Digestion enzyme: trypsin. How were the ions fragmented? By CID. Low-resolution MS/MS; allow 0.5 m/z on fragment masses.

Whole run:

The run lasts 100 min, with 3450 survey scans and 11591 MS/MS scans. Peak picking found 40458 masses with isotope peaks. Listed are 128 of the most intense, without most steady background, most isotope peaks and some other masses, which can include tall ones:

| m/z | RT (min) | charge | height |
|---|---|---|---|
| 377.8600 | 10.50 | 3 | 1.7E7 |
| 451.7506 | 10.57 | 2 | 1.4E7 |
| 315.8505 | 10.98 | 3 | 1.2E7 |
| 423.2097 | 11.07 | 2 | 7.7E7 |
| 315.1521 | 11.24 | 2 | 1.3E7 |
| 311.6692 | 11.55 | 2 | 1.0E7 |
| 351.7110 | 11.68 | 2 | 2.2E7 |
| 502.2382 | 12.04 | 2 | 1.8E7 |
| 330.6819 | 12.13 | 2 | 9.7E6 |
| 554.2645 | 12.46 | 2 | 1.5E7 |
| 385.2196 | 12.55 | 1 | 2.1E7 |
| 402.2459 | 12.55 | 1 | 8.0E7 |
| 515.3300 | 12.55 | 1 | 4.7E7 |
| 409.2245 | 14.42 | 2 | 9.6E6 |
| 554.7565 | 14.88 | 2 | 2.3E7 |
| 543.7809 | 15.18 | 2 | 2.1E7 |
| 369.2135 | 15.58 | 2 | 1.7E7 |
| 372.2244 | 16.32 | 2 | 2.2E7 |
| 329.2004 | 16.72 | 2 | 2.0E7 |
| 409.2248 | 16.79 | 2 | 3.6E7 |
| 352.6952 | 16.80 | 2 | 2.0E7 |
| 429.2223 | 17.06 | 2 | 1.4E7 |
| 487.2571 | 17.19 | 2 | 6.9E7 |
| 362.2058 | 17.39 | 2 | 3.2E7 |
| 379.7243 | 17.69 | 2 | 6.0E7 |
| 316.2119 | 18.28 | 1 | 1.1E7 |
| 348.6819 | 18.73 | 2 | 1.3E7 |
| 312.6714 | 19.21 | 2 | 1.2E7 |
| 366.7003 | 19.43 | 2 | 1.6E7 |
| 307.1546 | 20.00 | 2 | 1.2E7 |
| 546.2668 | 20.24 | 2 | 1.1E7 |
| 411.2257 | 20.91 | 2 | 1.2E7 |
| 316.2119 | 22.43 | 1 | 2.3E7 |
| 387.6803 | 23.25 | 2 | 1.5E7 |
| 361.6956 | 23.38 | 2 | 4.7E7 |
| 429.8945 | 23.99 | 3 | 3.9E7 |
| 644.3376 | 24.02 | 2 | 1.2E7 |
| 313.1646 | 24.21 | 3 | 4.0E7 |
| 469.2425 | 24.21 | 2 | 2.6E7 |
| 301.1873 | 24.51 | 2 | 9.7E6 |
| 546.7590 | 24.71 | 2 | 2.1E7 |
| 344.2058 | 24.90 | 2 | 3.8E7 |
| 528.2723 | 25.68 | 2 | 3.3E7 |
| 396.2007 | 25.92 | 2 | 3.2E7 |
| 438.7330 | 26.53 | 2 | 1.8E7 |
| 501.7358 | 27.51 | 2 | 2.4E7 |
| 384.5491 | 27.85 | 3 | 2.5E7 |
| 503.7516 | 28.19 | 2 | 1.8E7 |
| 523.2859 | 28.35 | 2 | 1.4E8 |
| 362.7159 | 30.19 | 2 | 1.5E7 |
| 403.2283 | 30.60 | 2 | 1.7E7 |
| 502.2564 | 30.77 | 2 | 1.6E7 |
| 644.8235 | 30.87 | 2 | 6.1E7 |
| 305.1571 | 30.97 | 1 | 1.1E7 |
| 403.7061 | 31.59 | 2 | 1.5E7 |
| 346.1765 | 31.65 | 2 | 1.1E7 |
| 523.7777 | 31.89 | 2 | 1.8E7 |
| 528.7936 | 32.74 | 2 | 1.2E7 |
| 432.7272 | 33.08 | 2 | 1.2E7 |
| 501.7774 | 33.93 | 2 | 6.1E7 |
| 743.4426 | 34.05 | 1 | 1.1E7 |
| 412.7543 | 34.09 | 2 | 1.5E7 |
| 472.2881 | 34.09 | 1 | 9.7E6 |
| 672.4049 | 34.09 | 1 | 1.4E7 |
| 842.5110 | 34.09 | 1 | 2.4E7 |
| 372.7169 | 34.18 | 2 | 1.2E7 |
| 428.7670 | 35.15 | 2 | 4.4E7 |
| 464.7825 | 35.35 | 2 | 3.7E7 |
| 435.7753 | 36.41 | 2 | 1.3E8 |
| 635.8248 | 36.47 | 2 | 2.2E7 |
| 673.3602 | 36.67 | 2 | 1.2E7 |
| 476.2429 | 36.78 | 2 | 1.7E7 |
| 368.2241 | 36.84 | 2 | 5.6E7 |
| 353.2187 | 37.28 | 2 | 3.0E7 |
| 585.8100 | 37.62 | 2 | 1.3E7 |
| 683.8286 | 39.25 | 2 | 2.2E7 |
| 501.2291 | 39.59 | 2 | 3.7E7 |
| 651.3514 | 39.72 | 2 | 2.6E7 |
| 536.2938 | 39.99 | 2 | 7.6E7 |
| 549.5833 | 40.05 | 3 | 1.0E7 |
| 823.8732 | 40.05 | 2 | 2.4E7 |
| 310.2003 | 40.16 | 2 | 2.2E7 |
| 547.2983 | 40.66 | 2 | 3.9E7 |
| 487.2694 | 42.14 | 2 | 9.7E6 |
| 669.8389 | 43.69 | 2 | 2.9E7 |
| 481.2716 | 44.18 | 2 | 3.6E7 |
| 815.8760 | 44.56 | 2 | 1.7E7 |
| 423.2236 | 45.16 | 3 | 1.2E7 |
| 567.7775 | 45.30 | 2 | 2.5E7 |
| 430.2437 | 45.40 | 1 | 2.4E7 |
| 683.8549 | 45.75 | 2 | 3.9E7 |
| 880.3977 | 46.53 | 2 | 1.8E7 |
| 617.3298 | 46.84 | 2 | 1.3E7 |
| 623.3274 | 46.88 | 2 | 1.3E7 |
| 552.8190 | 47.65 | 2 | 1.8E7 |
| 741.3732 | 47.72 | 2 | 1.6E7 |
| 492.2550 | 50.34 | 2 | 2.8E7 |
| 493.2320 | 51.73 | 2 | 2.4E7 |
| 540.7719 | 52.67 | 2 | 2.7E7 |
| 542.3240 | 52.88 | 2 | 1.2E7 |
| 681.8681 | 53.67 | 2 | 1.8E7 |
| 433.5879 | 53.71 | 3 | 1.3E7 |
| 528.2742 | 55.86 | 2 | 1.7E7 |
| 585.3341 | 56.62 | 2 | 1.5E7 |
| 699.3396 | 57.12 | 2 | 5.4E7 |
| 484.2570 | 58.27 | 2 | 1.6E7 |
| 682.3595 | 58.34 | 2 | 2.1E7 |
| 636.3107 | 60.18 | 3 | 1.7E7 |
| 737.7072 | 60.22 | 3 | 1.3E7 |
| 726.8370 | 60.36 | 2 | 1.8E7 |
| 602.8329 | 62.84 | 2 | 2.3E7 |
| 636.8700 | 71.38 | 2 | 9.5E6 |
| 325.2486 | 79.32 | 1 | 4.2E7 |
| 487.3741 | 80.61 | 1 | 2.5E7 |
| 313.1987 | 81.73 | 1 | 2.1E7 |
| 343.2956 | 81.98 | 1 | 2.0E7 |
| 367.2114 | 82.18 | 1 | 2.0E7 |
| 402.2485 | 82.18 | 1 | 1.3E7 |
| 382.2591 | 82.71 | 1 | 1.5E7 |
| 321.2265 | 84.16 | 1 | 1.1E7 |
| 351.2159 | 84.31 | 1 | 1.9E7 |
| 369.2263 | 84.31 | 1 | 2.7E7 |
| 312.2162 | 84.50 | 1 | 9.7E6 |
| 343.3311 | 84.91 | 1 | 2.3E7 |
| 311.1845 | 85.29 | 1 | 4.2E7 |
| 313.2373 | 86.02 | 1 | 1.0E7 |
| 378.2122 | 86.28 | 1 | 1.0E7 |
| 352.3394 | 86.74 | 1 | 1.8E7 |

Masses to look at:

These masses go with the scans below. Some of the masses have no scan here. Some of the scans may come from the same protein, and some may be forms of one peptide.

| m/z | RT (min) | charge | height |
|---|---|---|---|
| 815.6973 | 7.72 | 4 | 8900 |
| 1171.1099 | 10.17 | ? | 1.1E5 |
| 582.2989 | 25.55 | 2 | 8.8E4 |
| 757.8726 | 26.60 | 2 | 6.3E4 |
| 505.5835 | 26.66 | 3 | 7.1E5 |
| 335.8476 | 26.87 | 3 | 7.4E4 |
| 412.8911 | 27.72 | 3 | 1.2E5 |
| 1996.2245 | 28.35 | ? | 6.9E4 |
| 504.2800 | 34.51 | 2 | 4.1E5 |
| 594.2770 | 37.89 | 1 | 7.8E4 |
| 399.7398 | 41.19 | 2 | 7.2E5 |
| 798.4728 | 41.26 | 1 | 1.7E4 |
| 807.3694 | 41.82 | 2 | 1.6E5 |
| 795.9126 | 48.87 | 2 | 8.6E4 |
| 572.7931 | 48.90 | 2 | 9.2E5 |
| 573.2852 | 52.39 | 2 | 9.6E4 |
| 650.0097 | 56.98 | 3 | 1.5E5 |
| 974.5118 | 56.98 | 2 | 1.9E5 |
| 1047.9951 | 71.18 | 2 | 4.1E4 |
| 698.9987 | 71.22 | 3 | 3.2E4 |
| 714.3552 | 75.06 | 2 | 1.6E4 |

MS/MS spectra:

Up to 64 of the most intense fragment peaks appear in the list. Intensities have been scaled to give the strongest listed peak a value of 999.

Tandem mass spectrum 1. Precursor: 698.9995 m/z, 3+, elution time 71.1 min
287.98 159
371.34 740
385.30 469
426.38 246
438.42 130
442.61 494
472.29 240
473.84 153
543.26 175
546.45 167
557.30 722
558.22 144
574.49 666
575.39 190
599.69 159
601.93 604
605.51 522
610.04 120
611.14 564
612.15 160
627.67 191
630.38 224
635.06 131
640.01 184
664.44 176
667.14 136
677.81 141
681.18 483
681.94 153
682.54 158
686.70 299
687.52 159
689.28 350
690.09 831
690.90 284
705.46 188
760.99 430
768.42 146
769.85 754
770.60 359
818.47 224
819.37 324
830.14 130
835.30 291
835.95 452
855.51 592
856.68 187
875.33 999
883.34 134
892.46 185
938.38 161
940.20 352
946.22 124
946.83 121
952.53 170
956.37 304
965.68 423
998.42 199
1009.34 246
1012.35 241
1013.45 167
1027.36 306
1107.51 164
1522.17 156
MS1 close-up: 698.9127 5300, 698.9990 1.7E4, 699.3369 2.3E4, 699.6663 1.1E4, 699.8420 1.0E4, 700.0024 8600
Peak annotations: 574.49 y6, 818.47 y8, 875.33 y9, 438.42 y9++, 946.22 y10, 473.84 y10++, 769.85 y16++, 835.30 y17++, 1012.35 y20++, 426.38 b4, 557.30 b5, 611.14 b12++, 601.93 b12-H2O++, 630.38 b13-H2O++, 287.98 y6++ or y3-NH3, 558.22 b5 M+1
Best candidate: AQIIMFPGGFSAGDEPDGSAK (strong)
From: Phosphoribosylformylglycinamidine synthase (SAMN02745229_03150, A0A1M6BFQ8, Butyrivibrio fibrisolvens)

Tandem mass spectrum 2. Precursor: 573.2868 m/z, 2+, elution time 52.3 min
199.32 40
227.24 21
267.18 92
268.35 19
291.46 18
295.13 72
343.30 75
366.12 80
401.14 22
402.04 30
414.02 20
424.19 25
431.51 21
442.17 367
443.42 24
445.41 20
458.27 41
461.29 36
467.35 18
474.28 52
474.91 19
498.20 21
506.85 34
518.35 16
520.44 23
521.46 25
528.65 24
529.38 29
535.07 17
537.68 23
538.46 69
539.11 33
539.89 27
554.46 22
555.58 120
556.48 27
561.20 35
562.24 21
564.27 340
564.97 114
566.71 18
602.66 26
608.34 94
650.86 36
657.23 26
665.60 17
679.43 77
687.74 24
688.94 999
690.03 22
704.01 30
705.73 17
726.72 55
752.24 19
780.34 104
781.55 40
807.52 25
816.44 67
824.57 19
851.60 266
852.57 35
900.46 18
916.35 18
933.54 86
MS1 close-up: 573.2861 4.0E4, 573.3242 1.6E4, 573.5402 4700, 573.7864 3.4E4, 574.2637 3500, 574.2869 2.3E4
Peak annotations: 461.29 y4, 608.34 y5, 679.43 y6, 780.34 y7, 851.60 y8, 295.13 b2, 366.12 b3, 538.46 b5, 520.44 b5-H2O, 267.18 a2, 564.27 p-H2O++, 852.57 y8 M+1
Best candidate: FFATAFQN[Deamidated]AK (weak) or FFATAFQ[Deamidated]NAK (weak)
These differ only in where the modification sits.
From: Phosphoribosylformylglycinamidine synthase (SAMN02745229_03150, A0A1M6BFQ8, Butyrivibrio fibrisolvens)

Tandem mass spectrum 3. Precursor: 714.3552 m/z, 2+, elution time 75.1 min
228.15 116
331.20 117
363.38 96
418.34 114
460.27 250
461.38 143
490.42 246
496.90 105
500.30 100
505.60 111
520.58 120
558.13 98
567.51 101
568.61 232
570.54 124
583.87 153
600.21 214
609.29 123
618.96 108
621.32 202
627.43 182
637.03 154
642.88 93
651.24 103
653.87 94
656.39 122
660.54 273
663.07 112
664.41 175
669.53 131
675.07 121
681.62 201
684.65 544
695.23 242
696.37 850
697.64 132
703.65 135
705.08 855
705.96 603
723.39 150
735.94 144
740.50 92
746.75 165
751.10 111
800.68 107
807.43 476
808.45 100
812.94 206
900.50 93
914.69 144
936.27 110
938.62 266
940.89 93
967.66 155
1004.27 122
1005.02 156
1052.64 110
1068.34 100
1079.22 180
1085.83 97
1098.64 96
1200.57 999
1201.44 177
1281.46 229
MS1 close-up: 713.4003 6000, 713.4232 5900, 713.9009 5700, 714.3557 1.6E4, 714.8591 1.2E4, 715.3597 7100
Peak annotations: 490.42 y4, 660.54 y6, 807.43 y7, 1200.57 y10, 228.15 b2, 621.32 b5, 938.62 b8, 1281.46 b11, 705.08 p-H2O++, 808.45 y7 M+1, 1201.44 y10 M+1
Best candidate: NIDDYFGLETLK (very strong)
From: Small ribosomal subunit protein uS9 (rpsI, A0A1M5ZSQ9, Butyrivibrio fibrisolvens)

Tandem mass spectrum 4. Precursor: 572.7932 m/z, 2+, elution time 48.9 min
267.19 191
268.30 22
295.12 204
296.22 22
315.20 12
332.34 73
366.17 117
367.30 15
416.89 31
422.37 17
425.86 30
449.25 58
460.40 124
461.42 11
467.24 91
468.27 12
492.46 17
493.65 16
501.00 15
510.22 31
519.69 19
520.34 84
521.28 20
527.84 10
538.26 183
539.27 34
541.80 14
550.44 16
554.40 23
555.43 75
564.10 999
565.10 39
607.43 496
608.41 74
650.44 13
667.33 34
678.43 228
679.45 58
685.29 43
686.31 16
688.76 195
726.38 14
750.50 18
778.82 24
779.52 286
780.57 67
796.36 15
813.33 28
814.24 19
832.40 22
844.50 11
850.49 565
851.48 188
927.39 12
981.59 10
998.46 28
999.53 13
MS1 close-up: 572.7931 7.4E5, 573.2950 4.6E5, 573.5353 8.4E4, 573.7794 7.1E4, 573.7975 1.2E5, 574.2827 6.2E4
Peak annotations: 332.34 y3, 460.40 y4, 607.43 y5, 678.43 y6, 779.52 y7, 850.49 y8, 425.86 y8++, 295.12 b2, 366.17 b3, 467.24 b4, 538.26 b5, 685.29 b6, 813.33 b7, 998.46 b9, 832.40 y8-H2O, 449.25 b4-H2O, 520.34 b5-H2O, 667.33 b6-H2O, 267.19 a2, 510.22 a5, 564.10 p-H2O++, 367.30 b3 M+1, 461.42 y4 M+1, 468.27 b4 M+1, 521.28 b5-H2O M+1, 539.27 b5 M+1, 608.41 y5 M+1, 679.45 y6 M+1, 686.31 b6 M+1, 780.57 y7 M+1, 814.24 b7 M+1, 851.48 y8 M+1, 999.53 b9 M+1
Best candidate: FFATAFQNAK (very strong)
From: Phosphoribosylformylglycinamidine synthase (SAMN02745229_03150, A0A1M6BFQ8, Butyrivibrio fibrisolvens)

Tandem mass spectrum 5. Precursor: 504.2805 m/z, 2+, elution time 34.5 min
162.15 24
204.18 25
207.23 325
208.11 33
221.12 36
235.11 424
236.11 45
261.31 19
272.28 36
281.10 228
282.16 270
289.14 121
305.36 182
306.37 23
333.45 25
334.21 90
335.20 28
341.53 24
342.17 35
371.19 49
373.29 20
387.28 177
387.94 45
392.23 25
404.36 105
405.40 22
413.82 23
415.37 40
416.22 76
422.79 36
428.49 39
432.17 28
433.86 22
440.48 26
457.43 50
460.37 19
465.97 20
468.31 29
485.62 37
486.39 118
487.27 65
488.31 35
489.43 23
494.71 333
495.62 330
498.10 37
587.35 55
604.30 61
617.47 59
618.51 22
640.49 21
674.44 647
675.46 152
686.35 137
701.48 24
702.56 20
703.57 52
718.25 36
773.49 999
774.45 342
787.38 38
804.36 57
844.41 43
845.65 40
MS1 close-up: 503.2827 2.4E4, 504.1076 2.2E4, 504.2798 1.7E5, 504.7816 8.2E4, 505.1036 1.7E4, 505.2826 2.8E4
Peak annotations: 204.18 y2, 305.36 y3, 404.36 y4, 617.47 y6, 674.44 y7, 773.49 y8, 235.11 b2, 334.21 b3, 604.30 b6, 703.57 b7, 804.36 b8, 486.39 y5-NH3, 373.29 b4-H2O, 587.35 b6-NH3, 686.35 b7-NH3, 787.38 b8-NH3, 207.23 a2, 387.28 y4-NH3 or y8++, 405.40 y4 M+1, 618.51 y6 M+1, 675.46 y7 M+1, 774.45 y8 M+1
Best candidate: YAVGNVVTGK (very strong)
From: Small subunit ribosomal protein S1 (SAMN02745229_03722, A0A1M6EGE7, Butyrivibrio fibrisolvens)

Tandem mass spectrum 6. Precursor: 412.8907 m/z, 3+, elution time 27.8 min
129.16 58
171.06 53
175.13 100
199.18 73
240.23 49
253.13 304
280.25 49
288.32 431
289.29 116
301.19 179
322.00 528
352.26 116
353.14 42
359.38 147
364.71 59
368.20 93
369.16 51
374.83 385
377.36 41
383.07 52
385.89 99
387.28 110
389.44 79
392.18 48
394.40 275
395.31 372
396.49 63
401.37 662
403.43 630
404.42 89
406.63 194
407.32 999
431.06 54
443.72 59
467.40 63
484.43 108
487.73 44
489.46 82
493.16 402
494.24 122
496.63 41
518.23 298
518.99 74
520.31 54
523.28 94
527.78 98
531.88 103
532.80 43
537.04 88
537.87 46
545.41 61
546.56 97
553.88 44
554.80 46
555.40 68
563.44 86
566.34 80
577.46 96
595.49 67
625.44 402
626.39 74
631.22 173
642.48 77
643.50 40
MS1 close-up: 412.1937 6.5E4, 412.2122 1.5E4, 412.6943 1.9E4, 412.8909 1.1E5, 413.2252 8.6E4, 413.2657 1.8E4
Peak annotations: 359.38 y3, 545.41 y5, 642.48 y6, 322.00 y6++, 385.89 y7++, 493.16 y9++, 374.83 y10+++, 253.13 b2, 352.26 b3, 467.40 b4, 595.49 b5, 489.46 b9++, 537.04 b10-H2O++, 407.32 p-H2O+++, 643.50 y6 M+1
Best candidate: DHVDKPADVLK (very strong)
From: Small subunit ribosomal protein S1 (SAMN02745229_03722, A0A1M6EGE7, Butyrivibrio fibrisolvens)

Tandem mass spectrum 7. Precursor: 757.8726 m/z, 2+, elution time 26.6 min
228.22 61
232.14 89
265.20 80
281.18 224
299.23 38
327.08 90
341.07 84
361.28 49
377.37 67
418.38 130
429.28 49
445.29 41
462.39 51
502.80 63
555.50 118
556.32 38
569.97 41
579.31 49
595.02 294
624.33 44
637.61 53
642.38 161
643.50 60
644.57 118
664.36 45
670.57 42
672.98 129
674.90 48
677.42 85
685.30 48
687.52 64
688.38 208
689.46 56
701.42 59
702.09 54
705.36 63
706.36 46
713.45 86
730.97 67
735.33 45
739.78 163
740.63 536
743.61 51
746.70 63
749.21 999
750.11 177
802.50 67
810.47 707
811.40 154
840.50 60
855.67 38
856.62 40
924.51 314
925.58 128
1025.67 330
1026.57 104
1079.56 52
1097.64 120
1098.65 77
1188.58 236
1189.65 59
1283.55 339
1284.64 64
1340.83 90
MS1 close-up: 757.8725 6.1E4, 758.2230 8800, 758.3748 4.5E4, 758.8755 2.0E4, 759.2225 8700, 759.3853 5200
Peak annotations: 232.14 y2, 361.28 y3, 418.38 y4, 555.50 y5, 642.38 y6, 713.45 y7, 810.47 y8, 924.51 y9, 1025.67 y10, 1188.58 y11, 595.02 y11++, 644.57 y12++, 672.98 y13++, 701.42 y14++, 228.22 b3, 327.08 b4, 705.36 b7, 802.50 b8, 1097.64 b11, 1283.55 b13, 1340.83 b14, 624.33 y6-H2O, 687.52 b7-H2O, 688.38 b7-NH3, 855.67 b9-H2O, 856.62 b9-NH3, 1079.56 b11-H2O, 299.23 a4, 462.39 a5, 677.42 a7, 749.21 p-H2O++, 556.32 y5 M+1, 643.50 y6 M+1, 689.46 b7-NH3 M+1, 811.40 y8 M+1, 925.58 y9 M+1, 1026.57 y10 M+1, 1098.65 b11 M+1, 1189.65 y11 M+1, 1284.64 b13 M+1
Best candidate: LGGVYTNPASHGEGR (very strong)
From: Phosphoribosylformylglycinamidine synthase (SAMN02745229_03150, A0A1M6BFQ8, Butyrivibrio fibrisolvens)

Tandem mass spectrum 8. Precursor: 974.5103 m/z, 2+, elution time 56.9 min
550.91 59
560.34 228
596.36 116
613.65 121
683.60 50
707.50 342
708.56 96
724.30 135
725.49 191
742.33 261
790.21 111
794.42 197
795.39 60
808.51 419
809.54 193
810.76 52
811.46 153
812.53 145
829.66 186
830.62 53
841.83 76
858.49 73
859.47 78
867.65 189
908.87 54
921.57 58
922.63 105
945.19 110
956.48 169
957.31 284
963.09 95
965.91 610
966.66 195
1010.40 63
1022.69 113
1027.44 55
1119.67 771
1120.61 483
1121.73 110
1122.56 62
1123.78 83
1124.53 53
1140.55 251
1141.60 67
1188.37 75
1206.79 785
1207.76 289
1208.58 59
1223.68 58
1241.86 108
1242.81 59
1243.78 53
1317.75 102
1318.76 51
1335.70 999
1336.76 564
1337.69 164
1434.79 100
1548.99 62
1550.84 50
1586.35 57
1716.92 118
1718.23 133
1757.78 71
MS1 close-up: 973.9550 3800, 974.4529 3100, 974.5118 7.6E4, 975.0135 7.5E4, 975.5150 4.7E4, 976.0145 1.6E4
Peak annotations: 560.34 y5, 707.50 y6, 808.51 y7, 921.57 y8, 1022.69 y9, 1119.67 y10, 1206.79 y11, 1335.70 y12, 1434.79 y13, 1548.99 y14, 867.65 y16++, 742.33 b7, 829.66 b8, 1027.44 b10, 1140.55 b11, 1241.86 b12, 1716.92 b16, 1317.75 y12-H2O, 858.49 y16-H2O++, 596.36 b6-NH3, 724.30 b7-H2O, 725.49 b7-NH3, 811.46 b8-H2O, 1010.40 b10-NH3, 1223.68 b12-H2O, 965.91 p-H2O++, 708.56 y6 M+1, 809.54 y7 M+1, 830.62 b8 M+1, 1120.61 y10 M+1, 1141.60 b11 M+1, 1207.76 y11 M+1, 1242.81 b12 M+1, 1336.76 y12 M+1
Best candidate: ITGQNVESPTLTFNTIGR (very strong)
From: Phosphoribosylformylglycinamidine synthase (SAMN02745229_03150, A0A1M6BFQ8, Butyrivibrio fibrisolvens)

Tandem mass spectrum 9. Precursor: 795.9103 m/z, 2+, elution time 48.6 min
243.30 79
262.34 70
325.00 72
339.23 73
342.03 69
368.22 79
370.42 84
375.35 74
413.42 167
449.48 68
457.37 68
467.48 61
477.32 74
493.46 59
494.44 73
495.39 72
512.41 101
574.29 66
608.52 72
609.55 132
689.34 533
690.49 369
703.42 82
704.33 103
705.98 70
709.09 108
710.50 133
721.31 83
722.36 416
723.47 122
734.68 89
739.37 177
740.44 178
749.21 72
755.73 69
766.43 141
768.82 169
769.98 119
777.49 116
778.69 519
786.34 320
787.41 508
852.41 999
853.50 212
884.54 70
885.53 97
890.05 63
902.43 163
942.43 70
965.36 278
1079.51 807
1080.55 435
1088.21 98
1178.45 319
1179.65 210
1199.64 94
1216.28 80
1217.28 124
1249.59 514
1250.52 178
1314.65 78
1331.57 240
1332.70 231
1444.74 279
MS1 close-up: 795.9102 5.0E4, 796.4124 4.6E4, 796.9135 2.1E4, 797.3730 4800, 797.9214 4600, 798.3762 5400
Peak annotations: 375.35 y3, 689.34 y6, 852.41 y7, 965.36 y8, 1079.51 y9, 1178.45 y10, 1249.59 y11, 703.42 y13++, 342.03 b4, 512.41 b6, 739.37 b8, 902.43 b9, 1331.57 b13, 1444.74 b14, 325.00 b4-NH3, 721.31 b8-H2O, 722.36 b8-NH3, 884.54 b9-H2O, 942.43 b10-NH3, 1314.65 b13-NH3, 723.47 b8-NH3 M+1, 853.50 y7 M+1, 1080.55 y9 M+1, 1179.65 y10 M+1, 1250.52 y11 M+1, 1332.70 b13 M+1
Best candidate: GQGVAVNIYGEQDLK (very strong)
From: Phosphoribosylformylglycinamidine synthase (SAMN02745229_03150, A0A1M6BFQ8, Butyrivibrio fibrisolvens)

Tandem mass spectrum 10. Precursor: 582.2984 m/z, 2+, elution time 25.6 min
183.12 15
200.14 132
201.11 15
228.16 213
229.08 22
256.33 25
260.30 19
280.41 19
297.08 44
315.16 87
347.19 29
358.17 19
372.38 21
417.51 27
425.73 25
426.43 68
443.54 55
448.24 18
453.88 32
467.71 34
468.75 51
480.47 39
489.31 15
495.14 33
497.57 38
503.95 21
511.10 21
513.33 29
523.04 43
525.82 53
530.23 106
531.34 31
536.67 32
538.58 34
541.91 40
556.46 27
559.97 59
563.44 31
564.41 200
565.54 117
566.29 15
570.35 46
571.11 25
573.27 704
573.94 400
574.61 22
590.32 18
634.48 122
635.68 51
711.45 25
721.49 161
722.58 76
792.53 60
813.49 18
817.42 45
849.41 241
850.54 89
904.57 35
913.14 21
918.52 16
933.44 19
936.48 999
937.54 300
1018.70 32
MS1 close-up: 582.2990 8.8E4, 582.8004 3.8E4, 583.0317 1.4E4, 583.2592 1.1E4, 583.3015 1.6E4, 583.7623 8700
Peak annotations: 260.30 y2, 347.19 y3, 634.48 y6, 721.49 y7, 792.53 y8, 849.41 y9, 936.48 y10, 468.75 y10++, 228.16 b2, 315.16 b3, 372.38 b4, 530.23 b6, 817.42 b9, 904.57 b10, 297.08 b3-H2O, 426.43 b5-NH3, 513.33 b6-NH3, 570.35 b7-NH3, 200.14 a2, 573.27 p-H2O++, 531.34 b6 M+1, 635.68 y6 M+1, 722.58 y7 M+1, 850.54 y9 M+1, 937.54 y10 M+1
Best candidate: NLSGASGETSLK (very strong)
From: inorganic diphosphatase (SAMN02745229_00375, A0A1M5SRM7, Butyrivibrio fibrisolvens)

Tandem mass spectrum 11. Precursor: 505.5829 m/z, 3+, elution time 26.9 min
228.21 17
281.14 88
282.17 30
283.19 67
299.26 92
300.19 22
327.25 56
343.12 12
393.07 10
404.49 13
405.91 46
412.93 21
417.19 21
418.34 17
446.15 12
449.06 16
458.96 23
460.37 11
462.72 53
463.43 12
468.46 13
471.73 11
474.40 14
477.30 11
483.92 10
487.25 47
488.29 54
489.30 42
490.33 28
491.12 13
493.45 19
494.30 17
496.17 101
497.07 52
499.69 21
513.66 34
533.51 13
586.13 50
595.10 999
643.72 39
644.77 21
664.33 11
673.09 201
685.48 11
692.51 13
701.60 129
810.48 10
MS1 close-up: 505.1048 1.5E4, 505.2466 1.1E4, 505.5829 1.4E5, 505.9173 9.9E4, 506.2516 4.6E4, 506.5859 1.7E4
The same neutral mass as scan 7, at another charge and at about the same time. The peaks in common include scan 7's b4, y11++, y13++ and y14++.
Peak annotations: 405.91 y8++, 462.72 y9++, 595.10 y11++, 673.09 y13++, 701.60 y14++, 327.25 b4, 299.26 a4, 499.69 p-H2O+++
Best candidate: LGGVYTNPASHGEGR (very strong)
From: Phosphoribosylformylglycinamidine synthase (SAMN02745229_03150, A0A1M6BFQ8, Butyrivibrio fibrisolvens)

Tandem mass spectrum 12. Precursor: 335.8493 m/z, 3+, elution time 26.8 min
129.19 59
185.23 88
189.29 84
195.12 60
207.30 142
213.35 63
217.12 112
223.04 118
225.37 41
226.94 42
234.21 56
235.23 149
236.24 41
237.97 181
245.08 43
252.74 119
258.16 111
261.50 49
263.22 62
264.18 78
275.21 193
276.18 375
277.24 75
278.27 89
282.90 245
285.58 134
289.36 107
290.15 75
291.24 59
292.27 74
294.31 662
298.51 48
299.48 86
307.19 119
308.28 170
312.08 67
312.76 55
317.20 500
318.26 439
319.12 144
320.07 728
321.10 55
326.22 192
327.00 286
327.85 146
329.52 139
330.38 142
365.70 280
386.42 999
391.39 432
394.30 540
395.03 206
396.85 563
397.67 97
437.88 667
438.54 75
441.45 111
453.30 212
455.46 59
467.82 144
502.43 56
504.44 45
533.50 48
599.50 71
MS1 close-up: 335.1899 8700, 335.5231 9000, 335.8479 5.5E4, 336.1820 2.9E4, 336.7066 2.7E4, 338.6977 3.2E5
Peak annotations: no assignments
Best candidate: unidentified

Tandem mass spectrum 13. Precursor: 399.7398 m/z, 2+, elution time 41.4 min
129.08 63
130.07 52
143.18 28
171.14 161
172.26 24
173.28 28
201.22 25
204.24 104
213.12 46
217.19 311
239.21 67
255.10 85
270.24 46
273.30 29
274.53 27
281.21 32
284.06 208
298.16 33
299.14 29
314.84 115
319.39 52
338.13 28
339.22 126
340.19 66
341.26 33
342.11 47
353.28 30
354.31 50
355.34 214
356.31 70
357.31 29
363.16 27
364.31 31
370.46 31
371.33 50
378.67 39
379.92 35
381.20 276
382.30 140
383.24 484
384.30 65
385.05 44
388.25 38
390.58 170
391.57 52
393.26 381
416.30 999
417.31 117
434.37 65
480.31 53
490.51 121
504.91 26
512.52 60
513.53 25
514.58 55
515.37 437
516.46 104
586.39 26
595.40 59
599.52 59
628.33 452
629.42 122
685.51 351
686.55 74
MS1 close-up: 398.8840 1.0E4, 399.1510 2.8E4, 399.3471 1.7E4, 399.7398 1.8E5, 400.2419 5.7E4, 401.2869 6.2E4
Peak annotations: 204.24 y2, 416.30 y4, 515.37 y5, 628.33 y6, 314.84 y6++, 685.51 y7, 171.14 b2, 284.06 b3, 383.24 b4, 480.31 b5, 595.40 b6, 143.18 a2, 355.34 a4, 390.58 p-H2O++, 384.30 b4 M+1, 417.31 y4 M+1, 516.46 y5 M+1, 629.42 y6 M+1, 686.55 y7 M+1
Best candidate: LGLVPN[Deamidated]GK (very strong)
From: Phosphoribosylformylglycinamidine synthase (SAMN02745229_03150, A0A1M6BFQ8, Butyrivibrio fibrisolvens)

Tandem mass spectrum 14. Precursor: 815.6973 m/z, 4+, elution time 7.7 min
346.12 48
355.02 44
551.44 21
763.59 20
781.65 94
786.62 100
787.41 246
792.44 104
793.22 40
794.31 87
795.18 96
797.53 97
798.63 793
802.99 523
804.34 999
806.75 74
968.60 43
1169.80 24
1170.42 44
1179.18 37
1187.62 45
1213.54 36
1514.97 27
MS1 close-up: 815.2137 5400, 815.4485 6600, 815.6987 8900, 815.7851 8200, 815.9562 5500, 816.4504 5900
Peak annotations: no assignments
Best candidate: no reliable match

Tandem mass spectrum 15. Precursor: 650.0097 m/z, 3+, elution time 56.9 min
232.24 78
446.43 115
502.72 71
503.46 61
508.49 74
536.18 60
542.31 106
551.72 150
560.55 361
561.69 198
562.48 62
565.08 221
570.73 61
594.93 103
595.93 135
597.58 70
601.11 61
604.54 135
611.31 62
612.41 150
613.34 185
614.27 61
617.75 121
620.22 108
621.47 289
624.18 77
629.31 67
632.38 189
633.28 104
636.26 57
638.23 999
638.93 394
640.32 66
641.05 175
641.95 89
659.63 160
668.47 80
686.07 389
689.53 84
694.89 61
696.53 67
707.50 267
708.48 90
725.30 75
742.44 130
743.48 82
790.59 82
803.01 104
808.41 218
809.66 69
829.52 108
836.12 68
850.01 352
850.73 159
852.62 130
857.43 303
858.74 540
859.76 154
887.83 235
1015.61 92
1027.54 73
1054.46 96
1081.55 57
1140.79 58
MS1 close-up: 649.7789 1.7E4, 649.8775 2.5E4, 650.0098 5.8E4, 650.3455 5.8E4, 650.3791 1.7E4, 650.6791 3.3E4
Same neutral mass as scan 8, in a different charge state and at about the same time. The peaks in common include scan 8's b7, b8, b10, b11, y6 and y7.
Peak annotations: 232.24 y2, 446.43 y4, 707.50 y6, 808.41 y7, 668.47 y12++, 613.34 b6, 742.44 b7, 829.52 b8, 1027.54 b10, 1140.79 b11, 621.47 b12++, 694.89 b13++, 887.83 b17++, 542.31 y5-H2O, 689.53 y6-H2O, 594.93 y11-H2O++, 659.63 y12-H2O++, 612.41 b12-H2O++, 686.07 b13-H2O++, 850.01 b16-H2O++, 560.55 y10++ or y5, 858.74 b16++ or y16-H2O++, 614.27 b6 M+1, 708.48 y6 M+1, 743.48 b7 M+1
Best candidate: ITGQNVESPTLTFNTIGR (very strong)
From: Phosphoribosylformylglycinamidine synthase (SAMN02745229_03150, A0A1M6BFQ8, Butyrivibrio fibrisolvens)

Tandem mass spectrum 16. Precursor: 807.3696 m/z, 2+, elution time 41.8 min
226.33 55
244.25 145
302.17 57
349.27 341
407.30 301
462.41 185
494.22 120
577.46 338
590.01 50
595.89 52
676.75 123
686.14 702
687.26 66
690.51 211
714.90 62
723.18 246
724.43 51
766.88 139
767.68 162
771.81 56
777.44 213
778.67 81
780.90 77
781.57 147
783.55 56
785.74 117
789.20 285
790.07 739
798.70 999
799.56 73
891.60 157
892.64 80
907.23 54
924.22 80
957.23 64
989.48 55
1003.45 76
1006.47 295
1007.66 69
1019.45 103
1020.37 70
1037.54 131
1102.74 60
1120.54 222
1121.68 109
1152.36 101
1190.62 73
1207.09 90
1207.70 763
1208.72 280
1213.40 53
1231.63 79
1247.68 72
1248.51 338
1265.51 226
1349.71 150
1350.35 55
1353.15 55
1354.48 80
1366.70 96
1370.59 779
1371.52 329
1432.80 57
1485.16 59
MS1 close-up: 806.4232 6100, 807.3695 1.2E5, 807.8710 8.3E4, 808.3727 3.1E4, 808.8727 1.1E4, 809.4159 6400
Peak annotations: 349.27 y3, 462.41 y4, 577.46 y5, 690.51 y6, 777.44 y7, 891.60 y8, 1006.47 y9, 1120.54 y10, 1207.70 y11, 1370.59 y12, 686.14 y12++, 244.25 b2, 407.30 b3, 494.22 b4, 723.18 b6, 924.22 b8, 1037.54 b9, 1152.36 b10, 1265.51 b11, 1366.70 b12, 989.48 y9-NH3, 1102.74 y10-H2O, 1190.62 y11-NH3, 226.33 b2-H2O, 907.23 b8-NH3, 1019.45 b9-H2O, 1247.68 b11-H2O, 1248.51 b11-NH3, 1349.71 b12-NH3, 798.70 p-H2O++, 892.64 y8 M+1, 1007.66 y9 M+1, 1121.68 y10 M+1, 1208.72 y11 M+1, 1371.52 y12 M+1
Best candidate: NEYSNDNSLDLTTK (very strong)
From: Small subunit ribosomal protein S1 (SAMN02745229_03722, A0A1M6EGE7, Butyrivibrio fibrisolvens)

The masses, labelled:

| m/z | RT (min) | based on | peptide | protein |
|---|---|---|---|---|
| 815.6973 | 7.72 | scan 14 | unassigned | - |
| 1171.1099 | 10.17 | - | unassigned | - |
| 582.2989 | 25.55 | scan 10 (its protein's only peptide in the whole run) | NLSGASGETSLK | inorganic diphosphatase (A0A1M5SRM7) (rests on one peptide) |
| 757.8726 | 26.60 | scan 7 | LGGVYTNPASHGEGR | Phosphoribosylformylglycinamidine synthase (A0A1M6BFQ8) |
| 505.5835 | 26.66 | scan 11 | LGGVYTNPASHGEGR | Phosphoribosylformylglycinamidine synthase (A0A1M6BFQ8) |
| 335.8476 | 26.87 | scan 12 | unassigned | - |
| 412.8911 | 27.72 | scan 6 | DHVDKPADVLK | Small subunit ribosomal protein S1 (A0A1M6EGE7) |
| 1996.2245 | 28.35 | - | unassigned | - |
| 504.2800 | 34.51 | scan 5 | YAVGNVVTGK | Small subunit ribosomal protein S1 (A0A1M6EGE7) |
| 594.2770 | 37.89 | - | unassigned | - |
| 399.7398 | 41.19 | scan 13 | LGLVPN[Deamidated]GK | Phosphoribosylformylglycinamidine synthase (A0A1M6BFQ8) |
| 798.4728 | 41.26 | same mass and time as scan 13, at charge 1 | LGLVPN[Deamidated]GK | Phosphoribosylformylglycinamidine synthase (A0A1M6BFQ8) |
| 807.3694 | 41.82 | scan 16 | NEYSNDNSLDLTTK | Small subunit ribosomal protein S1 (A0A1M6EGE7) |
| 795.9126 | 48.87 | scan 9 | GQGVAVNIYGEQDLK | Phosphoribosylformylglycinamidine synthase (A0A1M6BFQ8) |
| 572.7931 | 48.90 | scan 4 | FFATAFQNAK | Phosphoribosylformylglycinamidine synthase (A0A1M6BFQ8) |
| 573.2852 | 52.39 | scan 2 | FFATAFQN[Deamidated]AK (site uncertain) | Phosphoribosylformylglycinamidine synthase (A0A1M6BFQ8) |
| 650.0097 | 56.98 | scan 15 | ITGQNVESPTLTFNTIGR | Phosphoribosylformylglycinamidine synthase (A0A1M6BFQ8) |
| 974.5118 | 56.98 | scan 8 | ITGQNVESPTLTFNTIGR | Phosphoribosylformylglycinamidine synthase (A0A1M6BFQ8) |
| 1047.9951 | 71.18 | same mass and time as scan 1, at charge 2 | AQIIMFPGGFSAGDEPDGSAK | Phosphoribosylformylglycinamidine synthase (A0A1M6BFQ8) |
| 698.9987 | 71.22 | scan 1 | AQIIMFPGGFSAGDEPDGSAK | Phosphoribosylformylglycinamidine synthase (A0A1M6BFQ8) |
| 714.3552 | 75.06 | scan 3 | NIDDYFGLETLK | rpsI |

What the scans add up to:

- Scans 1, 2, 4, 7, 8, 9, 11, 13 and 15: 6 peptides of Phosphoribosylformylglycinamidine synthase (SAMN02745229_03150, A0A1M6BFQ8, Butyrivibrio fibrisolvens). These scans cover residues 1057-1087, 1116-1141, 1164-1178 and 1242-1256 of its 1266 residues.
- Scans 5, 6 and 16: 3 peptides of Small subunit ribosomal protein S1 (SAMN02745229_03722, A0A1M6EGE7, Butyrivibrio fibrisolvens). These scans cover residues 52-65, 276-285 and 314-324 of its 378 residues.